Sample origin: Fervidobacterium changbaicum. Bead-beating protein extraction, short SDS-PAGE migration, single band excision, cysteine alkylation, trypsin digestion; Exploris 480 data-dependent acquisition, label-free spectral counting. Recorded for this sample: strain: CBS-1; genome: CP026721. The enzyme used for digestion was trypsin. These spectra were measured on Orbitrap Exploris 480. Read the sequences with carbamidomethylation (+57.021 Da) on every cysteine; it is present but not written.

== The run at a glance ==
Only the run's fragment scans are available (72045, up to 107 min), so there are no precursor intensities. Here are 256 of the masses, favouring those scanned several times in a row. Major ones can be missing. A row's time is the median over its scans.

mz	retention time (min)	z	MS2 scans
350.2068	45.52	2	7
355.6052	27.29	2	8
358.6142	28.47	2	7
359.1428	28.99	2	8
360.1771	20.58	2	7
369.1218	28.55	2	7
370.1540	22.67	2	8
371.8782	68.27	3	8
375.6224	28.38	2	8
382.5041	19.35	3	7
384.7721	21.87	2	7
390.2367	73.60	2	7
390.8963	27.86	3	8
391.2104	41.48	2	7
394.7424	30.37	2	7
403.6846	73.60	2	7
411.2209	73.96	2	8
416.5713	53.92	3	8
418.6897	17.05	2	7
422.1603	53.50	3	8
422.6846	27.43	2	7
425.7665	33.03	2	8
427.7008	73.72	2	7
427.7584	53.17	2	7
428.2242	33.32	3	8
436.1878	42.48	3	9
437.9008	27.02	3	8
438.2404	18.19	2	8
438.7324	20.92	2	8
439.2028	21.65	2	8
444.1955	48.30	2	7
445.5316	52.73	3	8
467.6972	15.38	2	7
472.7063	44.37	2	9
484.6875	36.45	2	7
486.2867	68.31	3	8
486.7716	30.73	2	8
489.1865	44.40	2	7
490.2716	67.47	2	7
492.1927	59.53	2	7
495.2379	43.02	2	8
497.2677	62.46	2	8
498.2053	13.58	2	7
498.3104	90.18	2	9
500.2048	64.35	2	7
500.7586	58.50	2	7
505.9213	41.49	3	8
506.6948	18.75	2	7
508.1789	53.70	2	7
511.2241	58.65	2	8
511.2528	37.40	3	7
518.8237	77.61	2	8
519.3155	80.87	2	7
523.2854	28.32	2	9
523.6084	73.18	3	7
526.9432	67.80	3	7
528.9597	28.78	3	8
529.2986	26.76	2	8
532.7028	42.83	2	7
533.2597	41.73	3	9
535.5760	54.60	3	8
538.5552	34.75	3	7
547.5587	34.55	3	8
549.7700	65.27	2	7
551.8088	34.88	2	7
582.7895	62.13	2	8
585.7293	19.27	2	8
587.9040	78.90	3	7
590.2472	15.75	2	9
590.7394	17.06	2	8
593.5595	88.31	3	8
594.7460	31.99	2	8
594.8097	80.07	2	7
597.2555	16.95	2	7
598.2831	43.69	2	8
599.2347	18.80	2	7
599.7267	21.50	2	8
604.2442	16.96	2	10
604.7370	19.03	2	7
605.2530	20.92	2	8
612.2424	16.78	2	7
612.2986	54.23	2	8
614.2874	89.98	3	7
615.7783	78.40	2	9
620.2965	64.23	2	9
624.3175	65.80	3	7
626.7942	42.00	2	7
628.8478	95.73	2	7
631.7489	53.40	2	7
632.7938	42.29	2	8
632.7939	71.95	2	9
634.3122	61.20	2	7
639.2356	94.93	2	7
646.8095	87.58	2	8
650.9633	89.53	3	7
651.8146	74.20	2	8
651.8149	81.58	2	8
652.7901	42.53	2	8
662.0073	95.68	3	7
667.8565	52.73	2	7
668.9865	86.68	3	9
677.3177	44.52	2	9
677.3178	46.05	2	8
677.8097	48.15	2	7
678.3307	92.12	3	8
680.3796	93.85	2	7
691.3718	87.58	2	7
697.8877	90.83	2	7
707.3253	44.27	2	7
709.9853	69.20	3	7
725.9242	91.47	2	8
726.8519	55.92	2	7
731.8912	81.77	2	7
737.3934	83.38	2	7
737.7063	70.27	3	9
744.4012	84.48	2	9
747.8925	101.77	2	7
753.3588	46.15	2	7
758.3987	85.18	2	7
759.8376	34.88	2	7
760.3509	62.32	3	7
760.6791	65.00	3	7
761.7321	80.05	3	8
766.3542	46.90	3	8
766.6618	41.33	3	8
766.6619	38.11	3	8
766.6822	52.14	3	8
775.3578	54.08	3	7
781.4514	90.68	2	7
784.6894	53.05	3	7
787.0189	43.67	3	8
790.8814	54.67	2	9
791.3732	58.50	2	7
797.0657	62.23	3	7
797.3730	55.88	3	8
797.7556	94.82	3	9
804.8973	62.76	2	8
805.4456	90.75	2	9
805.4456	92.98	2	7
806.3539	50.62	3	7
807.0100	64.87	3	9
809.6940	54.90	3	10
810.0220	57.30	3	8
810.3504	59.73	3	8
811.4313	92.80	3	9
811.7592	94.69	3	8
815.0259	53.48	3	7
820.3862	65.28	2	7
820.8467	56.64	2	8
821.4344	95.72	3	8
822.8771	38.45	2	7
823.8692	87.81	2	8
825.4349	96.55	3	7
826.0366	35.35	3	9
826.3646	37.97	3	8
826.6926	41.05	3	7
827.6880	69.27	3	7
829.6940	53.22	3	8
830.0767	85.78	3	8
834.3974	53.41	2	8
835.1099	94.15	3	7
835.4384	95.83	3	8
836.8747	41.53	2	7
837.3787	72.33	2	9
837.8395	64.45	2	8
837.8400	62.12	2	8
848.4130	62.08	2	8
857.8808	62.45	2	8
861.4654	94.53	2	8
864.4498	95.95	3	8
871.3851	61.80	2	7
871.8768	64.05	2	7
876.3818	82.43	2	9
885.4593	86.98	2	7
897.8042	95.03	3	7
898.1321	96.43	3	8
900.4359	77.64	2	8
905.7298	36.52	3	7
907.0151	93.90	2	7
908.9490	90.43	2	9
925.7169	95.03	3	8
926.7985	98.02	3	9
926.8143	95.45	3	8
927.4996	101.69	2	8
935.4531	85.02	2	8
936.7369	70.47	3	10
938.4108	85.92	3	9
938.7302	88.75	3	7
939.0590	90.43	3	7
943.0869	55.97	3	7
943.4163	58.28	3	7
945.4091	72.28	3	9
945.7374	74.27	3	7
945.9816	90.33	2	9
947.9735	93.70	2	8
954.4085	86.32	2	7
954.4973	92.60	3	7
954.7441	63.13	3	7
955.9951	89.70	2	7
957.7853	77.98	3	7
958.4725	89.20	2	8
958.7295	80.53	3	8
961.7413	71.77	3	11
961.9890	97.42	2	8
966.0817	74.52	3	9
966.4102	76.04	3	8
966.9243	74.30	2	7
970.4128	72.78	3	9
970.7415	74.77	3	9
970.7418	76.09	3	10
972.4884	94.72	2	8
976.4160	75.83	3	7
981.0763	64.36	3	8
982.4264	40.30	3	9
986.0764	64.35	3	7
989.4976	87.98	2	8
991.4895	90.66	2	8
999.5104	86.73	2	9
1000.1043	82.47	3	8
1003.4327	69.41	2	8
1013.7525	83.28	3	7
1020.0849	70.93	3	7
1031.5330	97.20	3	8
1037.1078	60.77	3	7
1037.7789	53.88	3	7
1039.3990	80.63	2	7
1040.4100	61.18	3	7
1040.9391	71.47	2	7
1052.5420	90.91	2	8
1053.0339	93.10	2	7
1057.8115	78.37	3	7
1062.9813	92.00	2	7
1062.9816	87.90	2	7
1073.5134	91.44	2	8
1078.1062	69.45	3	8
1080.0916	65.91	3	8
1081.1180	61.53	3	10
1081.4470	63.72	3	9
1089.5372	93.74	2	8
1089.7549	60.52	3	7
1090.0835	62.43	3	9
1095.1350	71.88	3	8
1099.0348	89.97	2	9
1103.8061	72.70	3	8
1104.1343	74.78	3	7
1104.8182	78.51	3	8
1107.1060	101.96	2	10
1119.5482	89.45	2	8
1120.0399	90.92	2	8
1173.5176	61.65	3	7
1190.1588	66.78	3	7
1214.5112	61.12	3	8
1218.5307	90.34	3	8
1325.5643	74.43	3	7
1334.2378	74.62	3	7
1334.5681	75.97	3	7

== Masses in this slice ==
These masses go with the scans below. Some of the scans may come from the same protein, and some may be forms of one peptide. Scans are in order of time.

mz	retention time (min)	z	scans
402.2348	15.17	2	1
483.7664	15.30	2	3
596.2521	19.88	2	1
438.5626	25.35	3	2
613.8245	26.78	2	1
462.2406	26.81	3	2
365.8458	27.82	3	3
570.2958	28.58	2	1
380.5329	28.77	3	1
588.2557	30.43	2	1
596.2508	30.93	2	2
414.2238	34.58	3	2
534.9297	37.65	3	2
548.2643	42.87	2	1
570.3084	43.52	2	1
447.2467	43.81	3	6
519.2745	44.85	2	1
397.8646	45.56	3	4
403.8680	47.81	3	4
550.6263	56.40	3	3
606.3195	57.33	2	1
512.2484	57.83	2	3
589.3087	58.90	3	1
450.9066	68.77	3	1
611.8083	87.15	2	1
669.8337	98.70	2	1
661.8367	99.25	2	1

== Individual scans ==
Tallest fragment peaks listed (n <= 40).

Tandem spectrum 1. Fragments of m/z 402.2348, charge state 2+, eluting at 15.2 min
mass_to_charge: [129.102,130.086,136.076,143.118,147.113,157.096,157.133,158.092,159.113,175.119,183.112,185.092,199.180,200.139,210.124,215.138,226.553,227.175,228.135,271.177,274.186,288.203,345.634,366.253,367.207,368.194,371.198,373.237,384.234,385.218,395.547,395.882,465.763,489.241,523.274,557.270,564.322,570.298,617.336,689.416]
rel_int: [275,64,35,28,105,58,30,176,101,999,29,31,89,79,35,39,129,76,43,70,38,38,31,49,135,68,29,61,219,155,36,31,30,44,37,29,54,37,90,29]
Matched peaks: 129.102 -> y1-H2O | 130.086 -> y1-NH3 | 147.113 -> y1 | 215.138 -> y4-NH3^2 | 689.416 -> y6
Sequence: NDKVTVK (prob. 35%)

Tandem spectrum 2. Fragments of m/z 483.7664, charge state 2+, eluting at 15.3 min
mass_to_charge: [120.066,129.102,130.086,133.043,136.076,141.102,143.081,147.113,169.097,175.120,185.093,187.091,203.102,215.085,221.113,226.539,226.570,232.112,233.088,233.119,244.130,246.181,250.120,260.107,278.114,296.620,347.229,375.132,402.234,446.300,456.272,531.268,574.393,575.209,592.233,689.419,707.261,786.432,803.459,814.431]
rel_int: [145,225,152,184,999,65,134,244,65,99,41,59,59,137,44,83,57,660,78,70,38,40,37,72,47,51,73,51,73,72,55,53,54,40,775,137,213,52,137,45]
Matched peaks: 129.102 -> y1-H2O | 130.086 -> y1-NH3 | 136.076 -> immonium Y | 147.113 -> y1 | 246.181 -> y2 | 250.120 -> a2 | 260.107 -> b2-H2O | 278.114 -> b2 | 347.229 -> y3 | 375.132 -> b3-H2O | 402.234 -> y7^2 | 446.300 -> y4 | 574.393 -> y5 | 689.419 -> y6 | 786.432 -> y7-NH3 | 803.459 -> y7
Sequence: YNDKVTVK (prob. 99%)

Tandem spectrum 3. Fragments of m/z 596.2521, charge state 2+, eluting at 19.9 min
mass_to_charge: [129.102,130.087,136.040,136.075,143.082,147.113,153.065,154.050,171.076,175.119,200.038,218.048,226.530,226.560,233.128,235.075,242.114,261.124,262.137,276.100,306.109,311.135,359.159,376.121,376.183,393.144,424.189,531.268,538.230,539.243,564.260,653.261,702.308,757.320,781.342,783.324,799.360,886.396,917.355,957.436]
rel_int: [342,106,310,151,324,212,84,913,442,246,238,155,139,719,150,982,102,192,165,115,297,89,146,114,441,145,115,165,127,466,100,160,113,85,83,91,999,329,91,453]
Matched peaks: 129.102 -> y1-H2O | 130.087 -> y1-NH3 | 136.075 -> immonium Y | 147.113 -> y1 | 171.076 -> b2-CH4SO | 233.128 -> int. PY-CO | 235.075 -> b2 | 242.114 -> b3-CH4SO | 261.124 -> int. PY | 262.137 -> y2 | 306.109 -> b3 | 359.159 -> y3-NH3 | 376.183 -> y3 | 393.144 -> b4 | 424.189 -> int. PYY | 538.230 -> int. PYYN | 539.243 -> y4 | 653.261 -> b6 | 702.308 -> y5 | 781.342 -> y6-H2O | 799.360 -> y6 | 886.396 -> y7 | 957.436 -> y8
Sequence: SM[Oxidation]ASPYYNDK (prob. 99%)

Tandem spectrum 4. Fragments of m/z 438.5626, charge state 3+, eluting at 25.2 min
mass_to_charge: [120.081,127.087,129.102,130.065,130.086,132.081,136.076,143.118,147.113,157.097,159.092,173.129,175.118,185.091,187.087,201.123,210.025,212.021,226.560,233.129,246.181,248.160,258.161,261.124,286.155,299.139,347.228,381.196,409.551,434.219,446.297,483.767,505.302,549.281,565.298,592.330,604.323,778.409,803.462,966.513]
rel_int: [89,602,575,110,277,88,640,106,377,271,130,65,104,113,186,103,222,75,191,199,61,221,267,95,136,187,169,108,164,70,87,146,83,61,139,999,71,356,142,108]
Compared with scan 2, the neutral mass is about 347.15 Da heavier. The peaks in common include that scan's y1, y2, y3, y4 and y7.
Matched peaks: 129.102 -> y1-H2O | 130.086 -> y1-NH3 | 136.076 -> immonium Y | 147.113 -> y1 | 157.097 -> a2 | 185.091 -> b2 | 246.181 -> y2 | 347.228 -> y3 | 409.551 -> y10^3 | 446.297 -> y4 | 483.767 -> y8^2 | 565.298 -> y9^2 | 803.462 -> y7
Sequence: SPYYNDKVTVK (prob. 99%)

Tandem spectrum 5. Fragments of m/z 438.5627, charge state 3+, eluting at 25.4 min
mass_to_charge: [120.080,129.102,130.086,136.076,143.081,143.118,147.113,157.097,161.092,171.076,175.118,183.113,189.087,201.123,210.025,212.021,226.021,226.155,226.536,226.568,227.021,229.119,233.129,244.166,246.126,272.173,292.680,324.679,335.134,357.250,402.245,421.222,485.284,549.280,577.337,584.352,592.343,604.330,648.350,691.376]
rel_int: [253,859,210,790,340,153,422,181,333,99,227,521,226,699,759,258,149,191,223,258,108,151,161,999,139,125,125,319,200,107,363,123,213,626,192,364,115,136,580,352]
Matched peaks: 129.102 -> y1-H2O | 130.086 -> y1-NH3 | 136.076 -> immonium Y | 147.113 -> y1 | 157.097 -> a2
Sequence: SPYYNDKVTVK (prob. 55%)

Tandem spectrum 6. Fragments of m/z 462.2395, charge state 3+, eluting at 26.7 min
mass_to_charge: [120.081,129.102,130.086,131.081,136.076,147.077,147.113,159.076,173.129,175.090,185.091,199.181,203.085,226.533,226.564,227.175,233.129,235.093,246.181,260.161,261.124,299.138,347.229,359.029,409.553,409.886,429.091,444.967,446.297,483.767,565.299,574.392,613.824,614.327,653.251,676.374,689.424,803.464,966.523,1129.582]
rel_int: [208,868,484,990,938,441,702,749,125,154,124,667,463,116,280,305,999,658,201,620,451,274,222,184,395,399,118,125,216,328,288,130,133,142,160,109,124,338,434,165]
Relative to scan 4, the neutral mass is about 71.03 Da heavier. Recurring here: that scan's y1, y2, y3, y4, y7, y8^2, y9^2 and y10^3.
Matched peaks: 129.102 -> y1-H2O | 130.086 -> y1-NH3 | 131.081 -> a2 | 136.076 -> immonium Y | 147.113 -> y1 | 159.076 -> b2 | 185.091 -> int. SP | 233.129 -> int. PY-CO | 246.181 -> y2 | 261.124 -> int. PY | 347.229 -> y3 | 409.553 -> y10^3 | 409.886 -> y10^3 M+1 | 446.297 -> y4 | 483.767 -> y8^2 | 565.299 -> y9^2 | 574.392 -> y5 | 613.824 -> y10^2 | 614.327 -> y10^2 M+1 | 689.424 -> y6 | 803.464 -> y7 | 966.523 -> y8 | 1129.582 -> y9
Sequence: ASPYYNDKVTVK (prob. 99%)

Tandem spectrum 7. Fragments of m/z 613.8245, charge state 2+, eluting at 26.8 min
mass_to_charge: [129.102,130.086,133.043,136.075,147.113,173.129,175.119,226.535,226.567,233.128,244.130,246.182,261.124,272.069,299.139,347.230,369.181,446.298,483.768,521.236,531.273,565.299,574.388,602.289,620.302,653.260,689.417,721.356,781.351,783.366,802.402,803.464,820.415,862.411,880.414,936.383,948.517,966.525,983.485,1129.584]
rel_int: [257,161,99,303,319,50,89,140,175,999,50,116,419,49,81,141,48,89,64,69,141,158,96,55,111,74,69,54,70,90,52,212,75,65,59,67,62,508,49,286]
Against scan 4, the neutral mass is about 87.03 Da lighter. Recurring here: that scan's y1, y2, y3, y4, y7, y8^2 and y9^2.
Matched peaks: 129.102 -> y1-H2O | 130.086 -> y1-NH3 | 136.075 -> immonium Y | 147.113 -> y1 | 233.128 -> a2 | 244.130 -> int. DK | 246.182 -> y2 | 261.124 -> b2 | 347.230 -> y3 | 446.298 -> y4 | 483.768 -> y8^2 | 521.236 -> int. YNDK | 565.299 -> y9^2 | 574.388 -> y5 | 653.260 -> b5 | 689.417 -> y6 | 781.351 -> b6 | 803.464 -> y7 | 862.411 -> b7-H2O | 880.414 -> b7 | 948.517 -> y8-H2O | 966.525 -> y8 | 1129.584 -> y9
Sequence: PYYNDKVTVK (prob. 99%)

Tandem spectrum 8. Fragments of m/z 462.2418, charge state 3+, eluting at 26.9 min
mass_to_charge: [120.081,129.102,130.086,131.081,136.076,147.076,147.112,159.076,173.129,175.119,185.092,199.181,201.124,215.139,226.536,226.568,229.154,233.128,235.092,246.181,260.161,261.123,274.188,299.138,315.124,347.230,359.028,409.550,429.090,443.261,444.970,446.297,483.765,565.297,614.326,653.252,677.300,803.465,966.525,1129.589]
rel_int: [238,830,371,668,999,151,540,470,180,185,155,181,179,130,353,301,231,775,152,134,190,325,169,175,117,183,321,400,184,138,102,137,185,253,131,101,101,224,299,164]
Same precursor as scan 6 and at about the same time. Recurring here: scan 6's y3, y4, y7, y8, y8^2, y9, y9^2 and y10^3.
Matched peaks: 129.102 -> y1-H2O | 130.086 -> y1-NH3 | 131.081 -> a2 | 136.076 -> immonium Y | 147.112 -> y1 | 159.076 -> b2 | 173.129 -> int. VT-CO | 185.092 -> int. SP | 201.124 -> int. VT | 215.139 -> y4-NH3^2 | 229.154 -> y2-NH3 | 233.128 -> int. PY-CO | 246.181 -> y2 | 261.123 -> int. PY | 347.230 -> y3 | 409.550 -> y10^3 | 446.297 -> y4 | 483.765 -> y8^2 | 565.297 -> y9^2 | 653.252 -> int. PYYND | 803.465 -> y7 | 966.525 -> y8 | 1129.589 -> y9
Sequence: ASPYYNDKVTVK (prob. 99%)

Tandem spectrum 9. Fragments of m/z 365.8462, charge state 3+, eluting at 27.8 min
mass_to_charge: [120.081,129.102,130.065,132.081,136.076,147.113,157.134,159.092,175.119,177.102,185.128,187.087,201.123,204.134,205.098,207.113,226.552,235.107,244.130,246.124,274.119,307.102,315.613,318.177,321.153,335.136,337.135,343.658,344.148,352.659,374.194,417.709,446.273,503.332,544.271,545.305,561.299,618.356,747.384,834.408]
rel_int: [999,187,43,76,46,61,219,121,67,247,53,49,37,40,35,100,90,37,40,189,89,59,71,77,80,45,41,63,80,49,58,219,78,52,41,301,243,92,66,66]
Matched peaks: 120.081 -> immonium F | 129.102 -> y1-H2O | 147.113 -> y1 | 159.092 -> immonium W | 177.102 -> int. GF-CO | 204.134 -> y2 | 205.098 -> int. GF | 207.113 -> int. FS-CO | 235.107 -> int. FS | 244.130 -> int. DK | 246.124 -> int. SW-CO | 274.119 -> int. SW | 318.177 -> y3 | 374.194 -> y6^2 | 417.709 -> y7^2 | 446.273 -> y4 | 544.271 -> y5-NH3 | 561.299 -> y5 | 747.384 -> y6 | 834.408 -> y7
Sequence: GGFSWDKNGK (prob. 99%)

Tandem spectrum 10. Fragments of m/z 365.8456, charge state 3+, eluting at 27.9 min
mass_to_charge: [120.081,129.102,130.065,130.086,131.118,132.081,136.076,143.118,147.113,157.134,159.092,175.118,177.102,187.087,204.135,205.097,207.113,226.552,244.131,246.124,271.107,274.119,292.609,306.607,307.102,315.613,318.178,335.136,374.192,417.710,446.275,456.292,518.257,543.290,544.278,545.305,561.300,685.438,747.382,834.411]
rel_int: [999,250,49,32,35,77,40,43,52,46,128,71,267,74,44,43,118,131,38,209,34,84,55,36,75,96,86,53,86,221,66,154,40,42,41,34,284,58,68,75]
Same precursor as scan 9 and at about the same time. The peaks in common include scan 9's y2, y3, y4, y5, y6, y6^2, y7 and y7^2.
Matched peaks: 120.081 -> immonium F | 129.102 -> y1-H2O | 130.086 -> y1-NH3 | 147.113 -> y1 | 159.092 -> immonium W | 177.102 -> int. GF-CO | 204.135 -> y2 | 205.097 -> int. GF | 244.131 -> int. DK | 246.124 -> int. SW-CO | 274.119 -> int. SW | 318.178 -> y3 | 374.192 -> y6^2 | 417.710 -> y7^2 | 446.275 -> y4 | 543.290 -> y5-H2O | 544.278 -> y5-NH3 | 561.300 -> y5 | 747.382 -> y6 | 834.411 -> y7
Sequence: GGFSWDKNGK (prob. 99%)

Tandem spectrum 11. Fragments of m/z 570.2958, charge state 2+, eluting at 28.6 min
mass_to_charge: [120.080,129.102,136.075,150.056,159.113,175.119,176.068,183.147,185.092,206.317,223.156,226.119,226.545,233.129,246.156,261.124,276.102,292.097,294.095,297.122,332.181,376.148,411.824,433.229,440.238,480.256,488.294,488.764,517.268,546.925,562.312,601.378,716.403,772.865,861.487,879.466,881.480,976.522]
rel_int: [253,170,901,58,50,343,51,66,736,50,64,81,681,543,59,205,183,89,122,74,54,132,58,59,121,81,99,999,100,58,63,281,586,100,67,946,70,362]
Matched peaks: 136.075 -> immonium Y | 175.119 -> y1 | 233.129 -> a2 | 246.156 -> y2 | 261.124 -> b2 | 376.148 -> int. PYD | 440.238 -> y7^2 | 488.294 -> y4 | 488.764 -> y8^2 | 601.378 -> y5 | 716.403 -> y6 | 879.466 -> y7 | 976.522 -> y8
Sequence: YPYDLNKAR (prob. 99%)

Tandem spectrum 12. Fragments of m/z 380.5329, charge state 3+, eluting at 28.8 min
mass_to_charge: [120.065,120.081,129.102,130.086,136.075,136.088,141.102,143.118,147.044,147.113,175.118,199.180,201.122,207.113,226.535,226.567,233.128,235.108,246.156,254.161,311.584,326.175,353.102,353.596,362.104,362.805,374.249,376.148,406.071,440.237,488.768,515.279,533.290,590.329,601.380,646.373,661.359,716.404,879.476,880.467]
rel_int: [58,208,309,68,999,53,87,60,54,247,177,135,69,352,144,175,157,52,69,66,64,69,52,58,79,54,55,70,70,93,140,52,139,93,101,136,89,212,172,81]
The same neutral mass as scan 11, at another charge and at about the same time. Shared peaks include scan 11's y1, y2, y5, y6, y7, y7^2 and y8^2.
Matched peaks: 136.075 -> immonium Y | 175.118 -> y1 | 233.128 -> a2 | 246.156 -> y2 | 326.175 -> y8^3 | 374.249 -> y3 | 376.148 -> int. PYD | 440.237 -> y7^2 | 488.768 -> y8^2 | 601.380 -> y5 | 716.404 -> y6 | 879.476 -> y7
Sequence: YPYDLNKAR (prob. 99%)

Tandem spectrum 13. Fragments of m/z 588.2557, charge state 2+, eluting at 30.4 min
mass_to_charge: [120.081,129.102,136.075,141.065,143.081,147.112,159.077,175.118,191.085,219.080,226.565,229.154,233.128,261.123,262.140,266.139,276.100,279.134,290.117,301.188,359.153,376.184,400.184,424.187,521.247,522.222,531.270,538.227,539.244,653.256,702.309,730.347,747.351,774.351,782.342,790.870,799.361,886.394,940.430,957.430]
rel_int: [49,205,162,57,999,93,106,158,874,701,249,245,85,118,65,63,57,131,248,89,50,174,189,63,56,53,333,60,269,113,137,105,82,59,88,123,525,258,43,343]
Compared with scan 3, this peptide measures about 15.99 Da lighter. The peaks in common include that scan's y1, y2, y3, y4, y5, y6, y7 and y8. Moved by the same mass: that scan's b2 to 219.080, b3 to 290.117.
Matched peaks: 129.102 -> y1-H2O | 136.075 -> immonium Y | 141.065 -> int. AS-H2O | 147.112 -> y1 | 159.077 -> int. AS | 191.085 -> a2 | 219.080 -> b2 | 233.128 -> int. PY-CO | 261.123 -> int. PY | 262.140 -> y2 | 290.117 -> b3 | 359.153 -> y3-NH3 | 376.184 -> y3 | 400.184 -> y6^2 | 424.187 -> int. PYY | 522.222 -> y4-NH3 | 538.227 -> int. PYYN | 539.244 -> y4 | 653.256 -> int. PYYND | 702.309 -> y5 | 782.342 -> y6-NH3 | 799.361 -> y6 | 886.394 -> y7 | 957.430 -> y8
Sequence: SMASPYYNDK (prob. 99%)

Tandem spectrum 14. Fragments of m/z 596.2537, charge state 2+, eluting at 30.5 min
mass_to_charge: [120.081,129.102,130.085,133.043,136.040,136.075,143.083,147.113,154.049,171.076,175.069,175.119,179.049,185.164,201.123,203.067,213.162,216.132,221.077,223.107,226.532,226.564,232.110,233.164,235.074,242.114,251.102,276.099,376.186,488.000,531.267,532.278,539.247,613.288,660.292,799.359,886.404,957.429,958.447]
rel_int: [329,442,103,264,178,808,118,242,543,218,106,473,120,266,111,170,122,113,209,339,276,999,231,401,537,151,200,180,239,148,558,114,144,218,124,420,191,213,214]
Same precursor as scan 3, but 11 min later. The peaks in common include scan 3's b2, y1, y3, y4, y6, y7 and y8.
Matched peaks: 129.102 -> y1-H2O | 130.085 -> y1-NH3 | 136.075 -> immonium Y | 147.113 -> y1 | 171.076 -> b2-CH4SO | 235.074 -> b2 | 242.114 -> b3-CH4SO | 376.186 -> y3 | 539.247 -> y4 | 799.359 -> y6 | 886.404 -> y7 | 957.429 -> y8
Sequence: SM[Oxidation]ASPYYNDK (prob. 99%)

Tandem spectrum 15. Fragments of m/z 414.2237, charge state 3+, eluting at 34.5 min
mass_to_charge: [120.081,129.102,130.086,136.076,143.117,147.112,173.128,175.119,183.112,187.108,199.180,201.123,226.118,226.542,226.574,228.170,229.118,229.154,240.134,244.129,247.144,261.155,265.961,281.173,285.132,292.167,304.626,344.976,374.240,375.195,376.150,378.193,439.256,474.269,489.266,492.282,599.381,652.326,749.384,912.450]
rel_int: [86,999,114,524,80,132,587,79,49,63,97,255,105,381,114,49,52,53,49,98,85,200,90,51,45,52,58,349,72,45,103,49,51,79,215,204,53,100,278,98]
Matched peaks: 129.102 -> y1-H2O | 130.086 -> y1-NH3 | 136.076 -> immonium Y | 147.112 -> y1 | 173.128 -> a2 | 183.112 -> b2-H2O | 201.123 -> b2 | 228.170 -> int. VK | 229.118 -> int. DL | 244.129 -> y2-NH3 | 261.155 -> y2 | 292.167 -> int. KY | 374.240 -> y3 | 375.195 -> y6^2 | 376.150 -> int. PYD | 474.269 -> b4-H2O | 489.266 -> y4 | 492.282 -> b4 | 652.326 -> y5 | 749.384 -> y6 | 912.450 -> y7
Sequence: TVKYPYDLNK (prob. 99%)

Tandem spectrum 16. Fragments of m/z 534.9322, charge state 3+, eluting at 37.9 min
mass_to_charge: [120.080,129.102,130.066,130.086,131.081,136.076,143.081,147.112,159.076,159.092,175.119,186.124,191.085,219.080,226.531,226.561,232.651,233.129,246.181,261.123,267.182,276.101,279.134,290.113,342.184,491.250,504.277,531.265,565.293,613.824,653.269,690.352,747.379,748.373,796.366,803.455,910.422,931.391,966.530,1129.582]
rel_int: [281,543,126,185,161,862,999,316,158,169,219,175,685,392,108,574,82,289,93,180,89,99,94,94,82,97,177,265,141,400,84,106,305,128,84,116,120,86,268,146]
Relative to scan 8, the neutral mass is about 218.07 Da heavier. Shared peaks include scan 8's y1, y2, y7, y8, y9 and y9^2.
Matched peaks: 129.102 -> y1-H2O | 130.086 -> y1-NH3 | 136.076 -> immonium Y | 147.112 -> y1 | 191.085 -> a2 | 219.080 -> b2 | 246.181 -> y2 | 290.113 -> b3 | 565.293 -> y9^2 | 613.824 -> y10^2 | 803.455 -> y7 | 966.530 -> y8 | 1129.582 -> y9
Sequence: SMASPYYNDKVTVK (prob. 99%)

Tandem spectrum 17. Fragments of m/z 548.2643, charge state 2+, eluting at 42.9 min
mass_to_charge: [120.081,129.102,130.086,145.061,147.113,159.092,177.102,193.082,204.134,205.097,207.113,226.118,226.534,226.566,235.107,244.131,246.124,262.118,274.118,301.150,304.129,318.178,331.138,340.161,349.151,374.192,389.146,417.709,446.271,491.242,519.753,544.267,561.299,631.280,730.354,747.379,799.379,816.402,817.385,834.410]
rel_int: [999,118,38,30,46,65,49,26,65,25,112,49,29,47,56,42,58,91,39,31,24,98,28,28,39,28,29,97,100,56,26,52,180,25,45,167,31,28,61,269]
The same neutral mass as scan 10, in a different charge state, but 15 min later. Shared peaks include that scan's y2, y3, y4, y5, y6, y6^2, y7 and y7^2.
Matched peaks: 120.081 -> immonium F | 129.102 -> y1-H2O | 130.086 -> y1-NH3 | 147.113 -> y1 | 159.092 -> immonium W | 177.102 -> int. GF-CO | 204.134 -> y2 | 205.097 -> int. GF | 207.113 -> int. FS-CO | 235.107 -> int. FS | 244.131 -> int. DK | 246.124 -> int. SW-CO | 262.118 -> b3 | 274.118 -> int. SW | 301.150 -> y3-NH3 | 318.178 -> y3 | 331.138 -> b4-H2O | 349.151 -> b4 | 374.192 -> y6^2 | 389.146 -> int. SWD | 417.709 -> y7^2 | 446.271 -> y4 | 491.242 -> y8^2 | 519.753 -> y9^2 | 544.267 -> y5-NH3 | 561.299 -> y5 | 730.354 -> y6-NH3 | 747.379 -> y6 | 816.402 -> y7-H2O | 817.385 -> y7-NH3 | 834.410 -> y7
Sequence: GGFSWDKNGK (prob. 99%)

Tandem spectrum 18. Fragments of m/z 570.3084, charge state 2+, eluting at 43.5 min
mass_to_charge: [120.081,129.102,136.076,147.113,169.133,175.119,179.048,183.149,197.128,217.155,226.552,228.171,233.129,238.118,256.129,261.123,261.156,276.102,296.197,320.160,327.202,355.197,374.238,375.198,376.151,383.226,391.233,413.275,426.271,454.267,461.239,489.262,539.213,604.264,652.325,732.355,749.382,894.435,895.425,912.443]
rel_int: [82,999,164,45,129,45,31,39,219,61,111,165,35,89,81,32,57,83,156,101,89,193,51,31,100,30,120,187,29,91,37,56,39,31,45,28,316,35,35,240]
Compared with scan 15, the neutral mass is about 101.05 Da lighter. The peaks in common include that scan's y1, y2, y3, y4, y5, y6, y6^2 and y7. Shifted by that mass: scan 15's b4 to 391.233 (b3 here).
Matched peaks: 129.102 -> y1-H2O | 136.076 -> immonium Y | 147.113 -> y1 | 228.171 -> b2 | 261.156 -> y2 | 374.238 -> y3 | 375.198 -> y6^2 | 376.151 -> int. PYD | 391.233 -> b3 | 489.262 -> y4 | 539.213 -> int. YPYD | 652.325 -> y5 | 732.355 -> y6-NH3 | 749.382 -> y6 | 894.435 -> y7-H2O | 895.425 -> y7-NH3 | 912.443 -> y7
Sequence: VKYPYDLNK (prob. 99%)

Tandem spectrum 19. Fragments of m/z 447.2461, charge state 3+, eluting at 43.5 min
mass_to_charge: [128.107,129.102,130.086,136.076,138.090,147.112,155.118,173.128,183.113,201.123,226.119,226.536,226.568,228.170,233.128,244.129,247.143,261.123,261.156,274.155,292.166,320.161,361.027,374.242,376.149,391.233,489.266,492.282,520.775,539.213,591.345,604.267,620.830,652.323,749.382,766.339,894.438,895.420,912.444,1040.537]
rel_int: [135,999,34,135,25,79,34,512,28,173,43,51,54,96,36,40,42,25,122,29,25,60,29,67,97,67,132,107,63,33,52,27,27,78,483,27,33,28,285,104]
Compared with scan 15, this peptide measures about 99.07 Da heavier. Shared peaks include scan 15's y1, y2, y3, y4, y5, y6 and y7. Shifted by that mass: scan 15's b4 to 591.345 (b5 here).
Matched peaks: 129.102 -> y1-H2O | 130.086 -> y1-NH3 | 136.076 -> immonium Y | 147.112 -> y1 | 173.128 -> a2 | 183.113 -> b2-H2O | 201.123 -> b2 | 228.170 -> int. VK | 233.128 -> int. YP-CO | 244.129 -> y2-NH3 | 261.123 -> int. YP | 261.156 -> y2 | 292.166 -> int. KY | 374.242 -> y3 | 376.149 -> int. PYD | 391.233 -> int. VKY | 489.266 -> y4 | 492.282 -> int. TVKY | 520.775 -> y8^2 | 539.213 -> int. YPYD | 591.345 -> b5 | 620.830 -> y10^2 | 652.323 -> y5 | 749.382 -> y6 | 894.438 -> y7-H2O | 895.420 -> y7-NH3 | 912.444 -> y7 | 1040.537 -> y8
Sequence: VTVKYPYDLNK (prob. 99%)

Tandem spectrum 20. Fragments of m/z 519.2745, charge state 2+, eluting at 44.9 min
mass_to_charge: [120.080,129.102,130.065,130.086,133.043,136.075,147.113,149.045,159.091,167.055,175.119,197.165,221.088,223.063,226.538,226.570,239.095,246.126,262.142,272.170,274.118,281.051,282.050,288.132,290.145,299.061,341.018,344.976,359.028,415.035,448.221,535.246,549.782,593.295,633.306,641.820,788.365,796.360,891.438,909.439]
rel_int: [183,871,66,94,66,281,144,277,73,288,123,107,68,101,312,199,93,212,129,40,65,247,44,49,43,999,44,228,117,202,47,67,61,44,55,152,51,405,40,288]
Matched peaks: 120.080 -> immonium F | 129.102 -> y1-H2O | 130.086 -> y1-NH3 | 147.113 -> y1 | 159.091 -> immonium W | 262.142 -> y2 | 448.221 -> y3 | 535.246 -> y4 | 796.360 -> y7 | 891.438 -> b8 | 909.439 -> y8
Sequence: KLGGFSWDK (prob. 99%)

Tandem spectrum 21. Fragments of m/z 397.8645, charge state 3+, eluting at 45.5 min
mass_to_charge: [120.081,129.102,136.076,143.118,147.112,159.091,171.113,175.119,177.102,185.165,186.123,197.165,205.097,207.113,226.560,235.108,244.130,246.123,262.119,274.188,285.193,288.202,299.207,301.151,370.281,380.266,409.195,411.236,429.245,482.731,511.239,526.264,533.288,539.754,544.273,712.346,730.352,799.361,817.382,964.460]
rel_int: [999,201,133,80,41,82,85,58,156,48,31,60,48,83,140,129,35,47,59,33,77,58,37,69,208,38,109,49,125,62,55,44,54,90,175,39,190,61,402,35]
Matched peaks: 120.081 -> immonium F | 129.102 -> y1-H2O | 143.118 -> a2 | 147.112 -> y1 | 159.091 -> immonium W | 171.113 -> b2 | 177.102 -> int. GF-CO | 186.123 -> y2-H2O | 205.097 -> int. GF | 207.113 -> int. FS-CO | 235.108 -> int. FS | 244.130 -> int. DK | 262.119 -> int. GGF | 301.151 -> y3 | 409.195 -> y7^2 | 411.236 -> y4-H2O | 429.245 -> y4 | 482.731 -> y8^2 | 511.239 -> y9^2 | 526.264 -> y5-H2O | 539.754 -> y10^2 | 544.273 -> y5 | 712.346 -> y6-H2O | 730.352 -> y6 | 817.382 -> y7 | 964.460 -> y8
Sequence: LGGFSWDKN[Ammonia-loss]GK (prob. 75%)

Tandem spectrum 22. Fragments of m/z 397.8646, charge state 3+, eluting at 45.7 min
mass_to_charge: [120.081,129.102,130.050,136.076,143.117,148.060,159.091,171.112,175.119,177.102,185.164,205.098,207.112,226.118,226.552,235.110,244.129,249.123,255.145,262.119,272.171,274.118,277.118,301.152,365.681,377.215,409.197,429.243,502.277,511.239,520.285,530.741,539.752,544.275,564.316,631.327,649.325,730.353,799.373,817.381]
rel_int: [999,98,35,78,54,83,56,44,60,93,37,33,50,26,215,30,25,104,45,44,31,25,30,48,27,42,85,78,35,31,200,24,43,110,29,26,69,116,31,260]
Matched peaks: 120.081 -> immonium F | 129.102 -> y1-H2O | 143.117 -> a2 | 159.091 -> immonium W | 171.112 -> b2 | 177.102 -> int. GF-CO | 205.098 -> int. GF | 207.112 -> int. FS-CO | 226.118 -> int. KN[Ammonia-loss] | 235.110 -> int. FS | 244.129 -> int. DK | 262.119 -> int. GGF | 274.118 -> int. SW | 301.152 -> y3 | 365.681 -> y6^2 | 409.197 -> y7^2 | 429.243 -> y4 | 511.239 -> y9^2 | 530.741 -> y10-H2O^2 | 539.752 -> y10^2 | 544.275 -> y5 | 730.353 -> y6 | 799.373 -> y7-H2O | 817.381 -> y7
Sequence: LGGFSWDKN[Ammonia-loss]GK (prob. 75%)

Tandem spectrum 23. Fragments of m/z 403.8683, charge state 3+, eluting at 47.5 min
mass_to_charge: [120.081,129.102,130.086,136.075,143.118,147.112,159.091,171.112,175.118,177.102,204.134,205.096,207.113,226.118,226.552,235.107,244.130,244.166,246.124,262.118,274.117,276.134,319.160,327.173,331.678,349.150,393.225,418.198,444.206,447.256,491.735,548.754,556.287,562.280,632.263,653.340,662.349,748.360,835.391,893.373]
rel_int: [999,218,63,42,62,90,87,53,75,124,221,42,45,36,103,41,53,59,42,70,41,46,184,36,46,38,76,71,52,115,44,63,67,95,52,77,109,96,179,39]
Matched peaks: 120.081 -> immonium F | 129.102 -> y1-H2O | 130.086 -> y1-NH3 | 143.118 -> a2 | 147.112 -> y1 | 159.091 -> immonium W | 171.112 -> b2 | 177.102 -> int. GF-CO | 204.134 -> y2 | 205.096 -> int. GF | 207.113 -> int. FS-CO | 235.107 -> int. FS | 244.130 -> int. DK | 246.124 -> int. SW-CO | 262.118 -> int. GGF | 274.117 -> int. SW | 319.160 -> y3 | 349.150 -> int. GGFS | 418.198 -> y7^2 | 447.256 -> y4 | 491.735 -> y8^2 | 548.754 -> y10^2 | 562.280 -> y5 | 748.360 -> y6 | 835.391 -> y7
Sequence: LGGFSWDKN[Deamidated]GK (prob. 99%)

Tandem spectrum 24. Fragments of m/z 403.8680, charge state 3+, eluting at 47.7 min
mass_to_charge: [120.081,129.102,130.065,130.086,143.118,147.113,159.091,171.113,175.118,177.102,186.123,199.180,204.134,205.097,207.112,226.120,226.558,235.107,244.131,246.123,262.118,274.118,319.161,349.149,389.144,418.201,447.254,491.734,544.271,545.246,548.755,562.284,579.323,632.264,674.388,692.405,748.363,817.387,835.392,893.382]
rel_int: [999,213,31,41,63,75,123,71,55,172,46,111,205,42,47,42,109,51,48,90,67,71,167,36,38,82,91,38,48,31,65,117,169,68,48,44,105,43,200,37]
The same precursor as scan 23 and at about the same time. The peaks in common include scan 23's y3, y4, y5, y6, y7, y7^2, y8^2 and y10^2.
Matched peaks: 120.081 -> immonium F | 129.102 -> y1-H2O | 130.086 -> y1-NH3 | 143.118 -> a2 | 147.113 -> y1 | 159.091 -> immonium W | 171.113 -> b2 | 177.102 -> int. GF-CO | 186.123 -> y2-H2O | 204.134 -> y2 | 205.097 -> int. GF | 207.112 -> int. FS-CO | 235.107 -> int. FS | 244.131 -> int. DK | 246.123 -> int. SW-CO | 262.118 -> int. GGF | 274.118 -> int. SW | 319.161 -> y3 | 349.149 -> int. GGFS | 389.144 -> int. SWD | 418.201 -> y7^2 | 447.254 -> y4 | 491.734 -> y8^2 | 544.271 -> y5-H2O | 548.755 -> y10^2 | 562.284 -> y5 | 748.363 -> y6 | 817.387 -> y7-H2O | 835.392 -> y7
Sequence: LGGFSWDKN[Deamidated]GK (prob. 99%)

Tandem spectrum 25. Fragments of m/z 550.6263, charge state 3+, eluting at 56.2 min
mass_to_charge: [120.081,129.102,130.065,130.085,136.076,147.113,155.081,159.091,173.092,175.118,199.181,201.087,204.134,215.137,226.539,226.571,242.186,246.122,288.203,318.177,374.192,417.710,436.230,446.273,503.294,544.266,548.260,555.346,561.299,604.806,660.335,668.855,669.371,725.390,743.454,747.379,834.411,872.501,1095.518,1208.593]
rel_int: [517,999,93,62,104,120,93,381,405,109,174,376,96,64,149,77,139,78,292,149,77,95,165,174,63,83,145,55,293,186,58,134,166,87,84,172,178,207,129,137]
Relative to scan 9, this peptide measures about 554.34 Da heavier. Shared peaks include that scan's y2, y3, y4, y5, y6, y6^2, y7 and y7^2.
Matched peaks: 120.081 -> immonium F | 129.102 -> y1-H2O | 130.085 -> y1-NH3 | 147.113 -> y1 | 159.091 -> immonium W | 173.092 -> a2 | 201.087 -> b2 | 204.134 -> y2 | 242.186 -> int. LK | 318.177 -> y3 | 374.192 -> y6^2 | 417.710 -> y7^2 | 446.273 -> y4 | 544.266 -> y5-NH3 | 548.260 -> y10^2 | 555.346 -> b5 | 561.299 -> y5 | 604.806 -> y11^2 | 660.335 -> y12-NH3^2 | 668.855 -> y12^2 | 725.390 -> y13^2 | 747.379 -> y6 | 834.411 -> y7 | 1095.518 -> y10 | 1208.593 -> y11
Sequence: AELKLGGFSWDKNGK (prob. 99%)

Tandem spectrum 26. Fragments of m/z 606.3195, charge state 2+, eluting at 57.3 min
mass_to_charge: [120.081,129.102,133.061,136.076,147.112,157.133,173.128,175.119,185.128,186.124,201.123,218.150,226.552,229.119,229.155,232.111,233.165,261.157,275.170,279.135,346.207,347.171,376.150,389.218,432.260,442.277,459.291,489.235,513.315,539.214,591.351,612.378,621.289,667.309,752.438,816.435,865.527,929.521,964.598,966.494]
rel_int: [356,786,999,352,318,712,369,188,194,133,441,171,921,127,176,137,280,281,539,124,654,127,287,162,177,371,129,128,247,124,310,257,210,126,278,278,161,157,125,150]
Compared with scan 19, this peptide measures about 128.09 Da lighter. Shared peaks include scan 19's b2 and b5. Moved by the same mass: scan 19's y2 to 133.061 (y1 here), y6 to 621.289 (y5 here).
Matched peaks: 133.061 -> y1 | 136.076 -> immonium Y | 173.128 -> a2 | 201.123 -> b2 | 229.119 -> y2-NH3 | 376.150 -> int. PYD | 389.218 -> int. KYP | 489.235 -> int. PYDL | 539.214 -> int. YPYD | 591.351 -> b5 | 621.289 -> y5 | 966.494 -> b8
Sequence: VTVKYPYDLN (prob. 70%)

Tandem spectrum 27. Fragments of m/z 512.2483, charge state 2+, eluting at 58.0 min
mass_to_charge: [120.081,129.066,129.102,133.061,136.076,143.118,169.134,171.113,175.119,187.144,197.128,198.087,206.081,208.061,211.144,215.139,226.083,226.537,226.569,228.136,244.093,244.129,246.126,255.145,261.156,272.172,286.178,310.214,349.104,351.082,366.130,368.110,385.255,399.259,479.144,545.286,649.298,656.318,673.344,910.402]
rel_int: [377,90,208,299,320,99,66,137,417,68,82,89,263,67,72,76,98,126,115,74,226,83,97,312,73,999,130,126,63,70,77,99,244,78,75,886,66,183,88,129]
Compared with scan 24, this peptide measures about 186.10 Da lighter. The peaks in common include that scan's b2. Shifted by that mass: that scan's y3 to 133.061 (y1 here), y4 to 261.156 (y2 here), y7 to 649.298 (y5 here).
Matched peaks: 120.081 -> immonium F | 133.061 -> y1 | 143.118 -> a2 | 171.113 -> b2 | 228.136 -> b3 | 244.129 -> y2-NH3 | 261.156 -> y2 | 649.298 -> y5 | 910.402 -> y8
Sequence: LGGFSWDKN (prob. 90%)

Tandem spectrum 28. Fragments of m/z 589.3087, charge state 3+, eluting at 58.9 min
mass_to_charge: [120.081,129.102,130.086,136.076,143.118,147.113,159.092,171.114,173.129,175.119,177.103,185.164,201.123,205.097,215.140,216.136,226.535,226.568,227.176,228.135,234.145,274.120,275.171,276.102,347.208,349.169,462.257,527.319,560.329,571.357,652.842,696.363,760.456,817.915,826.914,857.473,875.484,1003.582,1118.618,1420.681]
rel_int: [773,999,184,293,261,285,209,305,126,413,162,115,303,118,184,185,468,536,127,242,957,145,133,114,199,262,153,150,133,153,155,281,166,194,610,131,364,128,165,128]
Against scan 23, this peptide measures about 556.32 Da heavier. Shared peaks include scan 23's b2 and y1. Shifted by that mass, divided by the ion's charge: that scan's y2 to 760.456 (y7 here), y3 to 875.484 (y8 here), y4 to 1003.582 (y9 here), y5 to 1118.618 (y10 here), y7^2 to 696.363 (y12^2 here).
Matched peaks: 120.081 -> immonium F | 129.102 -> y1-H2O | 130.086 -> y1-NH3 | 143.118 -> a2 | 147.113 -> y1 | 159.092 -> immonium W | 171.114 -> b2 | 177.103 -> int. GF-CO | 205.097 -> int. GF | 216.136 -> y2-H2O | 227.176 -> int. LI | 228.135 -> b3 | 234.145 -> y2 | 274.120 -> int. SW | 349.169 -> y3 | 462.257 -> y4 | 652.842 -> b12^2 | 696.363 -> y12^2 | 760.456 -> y7 | 817.915 -> y15-H2O^2 | 826.914 -> y15^2 | 857.473 -> y8-H2O | 875.484 -> y8 | 1003.582 -> y9 | 1118.618 -> y10
Sequence: LGGFSWDKN[Deamidated]GKLIDSK (prob. 99%)

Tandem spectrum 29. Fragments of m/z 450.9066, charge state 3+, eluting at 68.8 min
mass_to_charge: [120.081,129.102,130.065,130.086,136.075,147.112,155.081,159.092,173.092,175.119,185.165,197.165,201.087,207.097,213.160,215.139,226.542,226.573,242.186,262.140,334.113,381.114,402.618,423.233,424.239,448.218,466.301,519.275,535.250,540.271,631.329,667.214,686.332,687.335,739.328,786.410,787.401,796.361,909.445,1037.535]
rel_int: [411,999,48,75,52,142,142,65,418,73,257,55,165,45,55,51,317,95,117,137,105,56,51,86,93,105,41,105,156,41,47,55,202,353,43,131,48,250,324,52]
Compared with scan 25, this peptide measures about 299.16 Da lighter. Recurring here: scan 25's b2 and y1. Shifted by that mass: that scan's y5 to 262.140 (y2 here), y6 to 448.218 (y3 here), y7 to 535.250 (y4 here), y10 to 796.361 (y7 here), y11 to 909.445 (y8 here).
Matched peaks: 120.081 -> immonium F | 129.102 -> y1-H2O | 130.086 -> y1-NH3 | 147.112 -> y1 | 159.092 -> immonium W | 173.092 -> a2 | 201.087 -> b2 | 242.186 -> int. LK | 262.140 -> y2 | 448.218 -> y3 | 519.275 -> y9^2 | 535.250 -> y4 | 631.329 -> y11-H2O^2 | 796.361 -> y7 | 909.445 -> y8 | 1037.535 -> y9
Sequence: AELKLGGFSWDK (prob. 99%)

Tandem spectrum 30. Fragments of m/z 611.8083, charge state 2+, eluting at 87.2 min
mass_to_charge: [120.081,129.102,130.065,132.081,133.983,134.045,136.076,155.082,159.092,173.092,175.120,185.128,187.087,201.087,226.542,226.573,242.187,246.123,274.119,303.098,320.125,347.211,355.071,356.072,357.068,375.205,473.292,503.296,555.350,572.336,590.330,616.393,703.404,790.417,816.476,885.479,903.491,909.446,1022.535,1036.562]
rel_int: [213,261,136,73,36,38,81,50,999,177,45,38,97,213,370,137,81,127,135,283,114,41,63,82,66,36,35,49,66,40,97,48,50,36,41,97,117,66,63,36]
Against scan 29, this peptide measures about 128.10 Da lighter. Recurring here: scan 29's b2. Shifted by that mass: that scan's y2 to 134.045 (y1 here), y3 to 320.125 (y2 here), y9 to 909.446 (y8 here).
Matched peaks: 120.081 -> immonium F | 134.045 -> y1 | 159.092 -> immonium W | 173.092 -> a2 | 201.087 -> b2 | 242.187 -> int. LK | 246.123 -> int. SW-CO | 274.119 -> int. SW | 320.125 -> y2 | 375.205 -> int. LGGF | 555.350 -> b5 | 885.479 -> b9-H2O | 903.491 -> b9 | 909.446 -> y8 | 1022.535 -> y9
Sequence: AELKLGGFSWD (prob. 99%)

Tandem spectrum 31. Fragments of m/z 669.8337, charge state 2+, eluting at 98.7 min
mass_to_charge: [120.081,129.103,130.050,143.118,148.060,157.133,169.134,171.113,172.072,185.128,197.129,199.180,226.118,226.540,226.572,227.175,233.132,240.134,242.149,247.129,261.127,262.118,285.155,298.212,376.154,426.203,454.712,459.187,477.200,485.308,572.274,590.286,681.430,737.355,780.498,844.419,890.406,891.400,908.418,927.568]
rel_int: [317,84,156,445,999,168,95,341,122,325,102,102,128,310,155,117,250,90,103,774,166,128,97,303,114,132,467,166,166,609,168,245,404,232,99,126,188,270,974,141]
Matched peaks: 120.081 -> immonium F | 130.050 -> y1-H2O | 143.118 -> int. GL-CO | 148.060 -> y1 | 157.133 -> int. LA-CO | 171.113 -> int. GL | 172.072 -> int. NG | 185.128 -> int. LA | 197.129 -> b2-CH4SO | 233.132 -> a2 | 242.149 -> int. GLA | 247.129 -> y2 | 261.127 -> b2 | 262.118 -> int. FN | 285.155 -> int. NGL | 376.154 -> b3 | 459.187 -> b4-H2O | 477.200 -> b4 | 572.274 -> b5-H2O | 590.286 -> b5 | 737.355 -> b6 | 844.419 -> b8-CH4SO | 890.406 -> b8-H2O | 908.418 -> b8
Sequence: M[Oxidation]IDTLFNGLAVE (prob. 99%)

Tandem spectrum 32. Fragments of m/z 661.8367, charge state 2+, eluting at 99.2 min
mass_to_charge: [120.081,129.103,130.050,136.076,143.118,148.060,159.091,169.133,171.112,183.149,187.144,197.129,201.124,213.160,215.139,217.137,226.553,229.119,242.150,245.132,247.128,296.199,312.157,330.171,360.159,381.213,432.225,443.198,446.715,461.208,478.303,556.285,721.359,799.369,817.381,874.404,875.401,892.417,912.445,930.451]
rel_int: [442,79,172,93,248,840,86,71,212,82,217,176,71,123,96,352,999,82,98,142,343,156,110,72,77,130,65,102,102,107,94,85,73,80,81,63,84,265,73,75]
Relative to scan 31, the neutral mass is about 15.99 Da lighter. Shared peaks include that scan's y1 and y2. Shifted by that mass: scan 31's b2 to 245.132, b3 to 360.159, b4 to 461.208, b6 to 721.359, b8 to 892.417.
Matched peaks: 120.081 -> immonium F | 130.050 -> y1-H2O | 143.118 -> int. GL-CO | 148.060 -> y1 | 171.112 -> int. GL | 187.144 -> int. TL-CO | 197.129 -> int. TL-H2O | 215.139 -> int. TL | 217.137 -> a2 | 229.119 -> y2-H2O | 242.150 -> int. GLA | 245.132 -> b2 | 247.128 -> y2 | 360.159 -> b3 | 432.225 -> int. LFNG | 443.198 -> b4-H2O | 461.208 -> b4 | 556.285 -> b5-H2O | 721.359 -> b6 | 817.381 -> b7-H2O | 874.404 -> b8-H2O | 875.401 -> b8-NH3 | 892.417 -> b8
Sequence: MIDTLFNGLAVE (prob. 99%)

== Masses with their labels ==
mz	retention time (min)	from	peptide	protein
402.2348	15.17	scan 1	NDKVTVK (only a guess)	Peptide ABC transporter substrate-binding protein (A0ABX5QSF3), if the peptide is right
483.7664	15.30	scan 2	YNDKVTVK	Peptide ABC transporter substrate-binding protein (A0ABX5QSF3)
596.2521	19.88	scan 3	SM[Oxidation]ASPYYNDK	Peptide ABC transporter substrate-binding protein (A0ABX5QSF3)
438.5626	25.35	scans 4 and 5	SPYYNDKVTVK	Peptide ABC transporter substrate-binding protein (A0ABX5QSF3)
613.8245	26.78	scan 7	PYYNDKVTVK	Peptide ABC transporter substrate-binding protein (A0ABX5QSF3)
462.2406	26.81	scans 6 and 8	ASPYYNDKVTVK	Peptide ABC transporter substrate-binding protein (A0ABX5QSF3)
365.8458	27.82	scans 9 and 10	GGFSWDKNGK	Peptide ABC transporter substrate-binding protein (A0ABX5QSF3)
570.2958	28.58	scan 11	YPYDLNKAR	Peptide ABC transporter substrate-binding protein (A0ABX5QSF3)
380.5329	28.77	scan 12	YPYDLNKAR	Peptide ABC transporter substrate-binding protein (A0ABX5QSF3)
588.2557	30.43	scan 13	SMASPYYNDK	Peptide ABC transporter substrate-binding protein (A0ABX5QSF3)
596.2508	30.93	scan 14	SM[Oxidation]ASPYYNDK	Peptide ABC transporter substrate-binding protein (A0ABX5QSF3)
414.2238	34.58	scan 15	TVKYPYDLNK	Peptide ABC transporter substrate-binding protein (A0ABX5QSF3)
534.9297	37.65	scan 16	SMASPYYNDKVTVK	Peptide ABC transporter substrate-binding protein (A0ABX5QSF3)
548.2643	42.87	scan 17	GGFSWDKNGK	Peptide ABC transporter substrate-binding protein (A0ABX5QSF3)
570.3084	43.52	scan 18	VKYPYDLNK	Peptide ABC transporter substrate-binding protein (A0ABX5QSF3)
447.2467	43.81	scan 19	VTVKYPYDLNK	Peptide ABC transporter substrate-binding protein (A0ABX5QSF3)
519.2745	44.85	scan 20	KLGGFSWDK	Peptide ABC transporter substrate-binding protein (A0ABX5QSF3)
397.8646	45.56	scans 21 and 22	LGGFSWDKN[Ammonia-loss]GK (uncertain)	Peptide ABC transporter substrate-binding protein (A0ABX5QSF3), if the peptide is right
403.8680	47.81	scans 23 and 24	LGGFSWDKN[Deamidated]GK	Peptide ABC transporter substrate-binding protein (A0ABX5QSF3)
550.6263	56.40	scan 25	AELKLGGFSWDKNGK	Peptide ABC transporter substrate-binding protein (A0ABX5QSF3)
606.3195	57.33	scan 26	VTVKYPYDLN (uncertain)	Peptide ABC transporter substrate-binding protein (A0ABX5QSF3), if the peptide is right
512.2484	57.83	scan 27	LGGFSWDKN	Peptide ABC transporter substrate-binding protein (A0ABX5QSF3)
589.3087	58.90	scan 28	LGGFSWDKN[Deamidated]GKLIDSK	Peptide ABC transporter substrate-binding protein (A0ABX5QSF3)
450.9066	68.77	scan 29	AELKLGGFSWDK	Peptide ABC transporter substrate-binding protein (A0ABX5QSF3)
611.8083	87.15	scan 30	AELKLGGFSWD	Peptide ABC transporter substrate-binding protein (A0ABX5QSF3)
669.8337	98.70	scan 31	M[Oxidation]IDTLFNGLAVE	Peptide ABC transporter substrate-binding protein (A0ABX5QSF3)
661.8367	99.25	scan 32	MIDTLFNGLAVE	Peptide ABC transporter substrate-binding protein (A0ABX5QSF3)

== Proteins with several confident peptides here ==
- Scans 2, 3, 4, 6, 7, 8, 9, 10, 11, 12, 13, 14, 15, 16, 17, 18, 19, 20, 23, 24, 25, 27, 28, 29, 30, 31 and 32: 19 peptides of Peptide ABC transporter substrate-binding protein (CBS1_06675, A0ABX5QSF3). These scans cover residues 344-355 and 361-403 of its 582 residues. Scans 1, 5, 21, 22 and 26 may belong here too.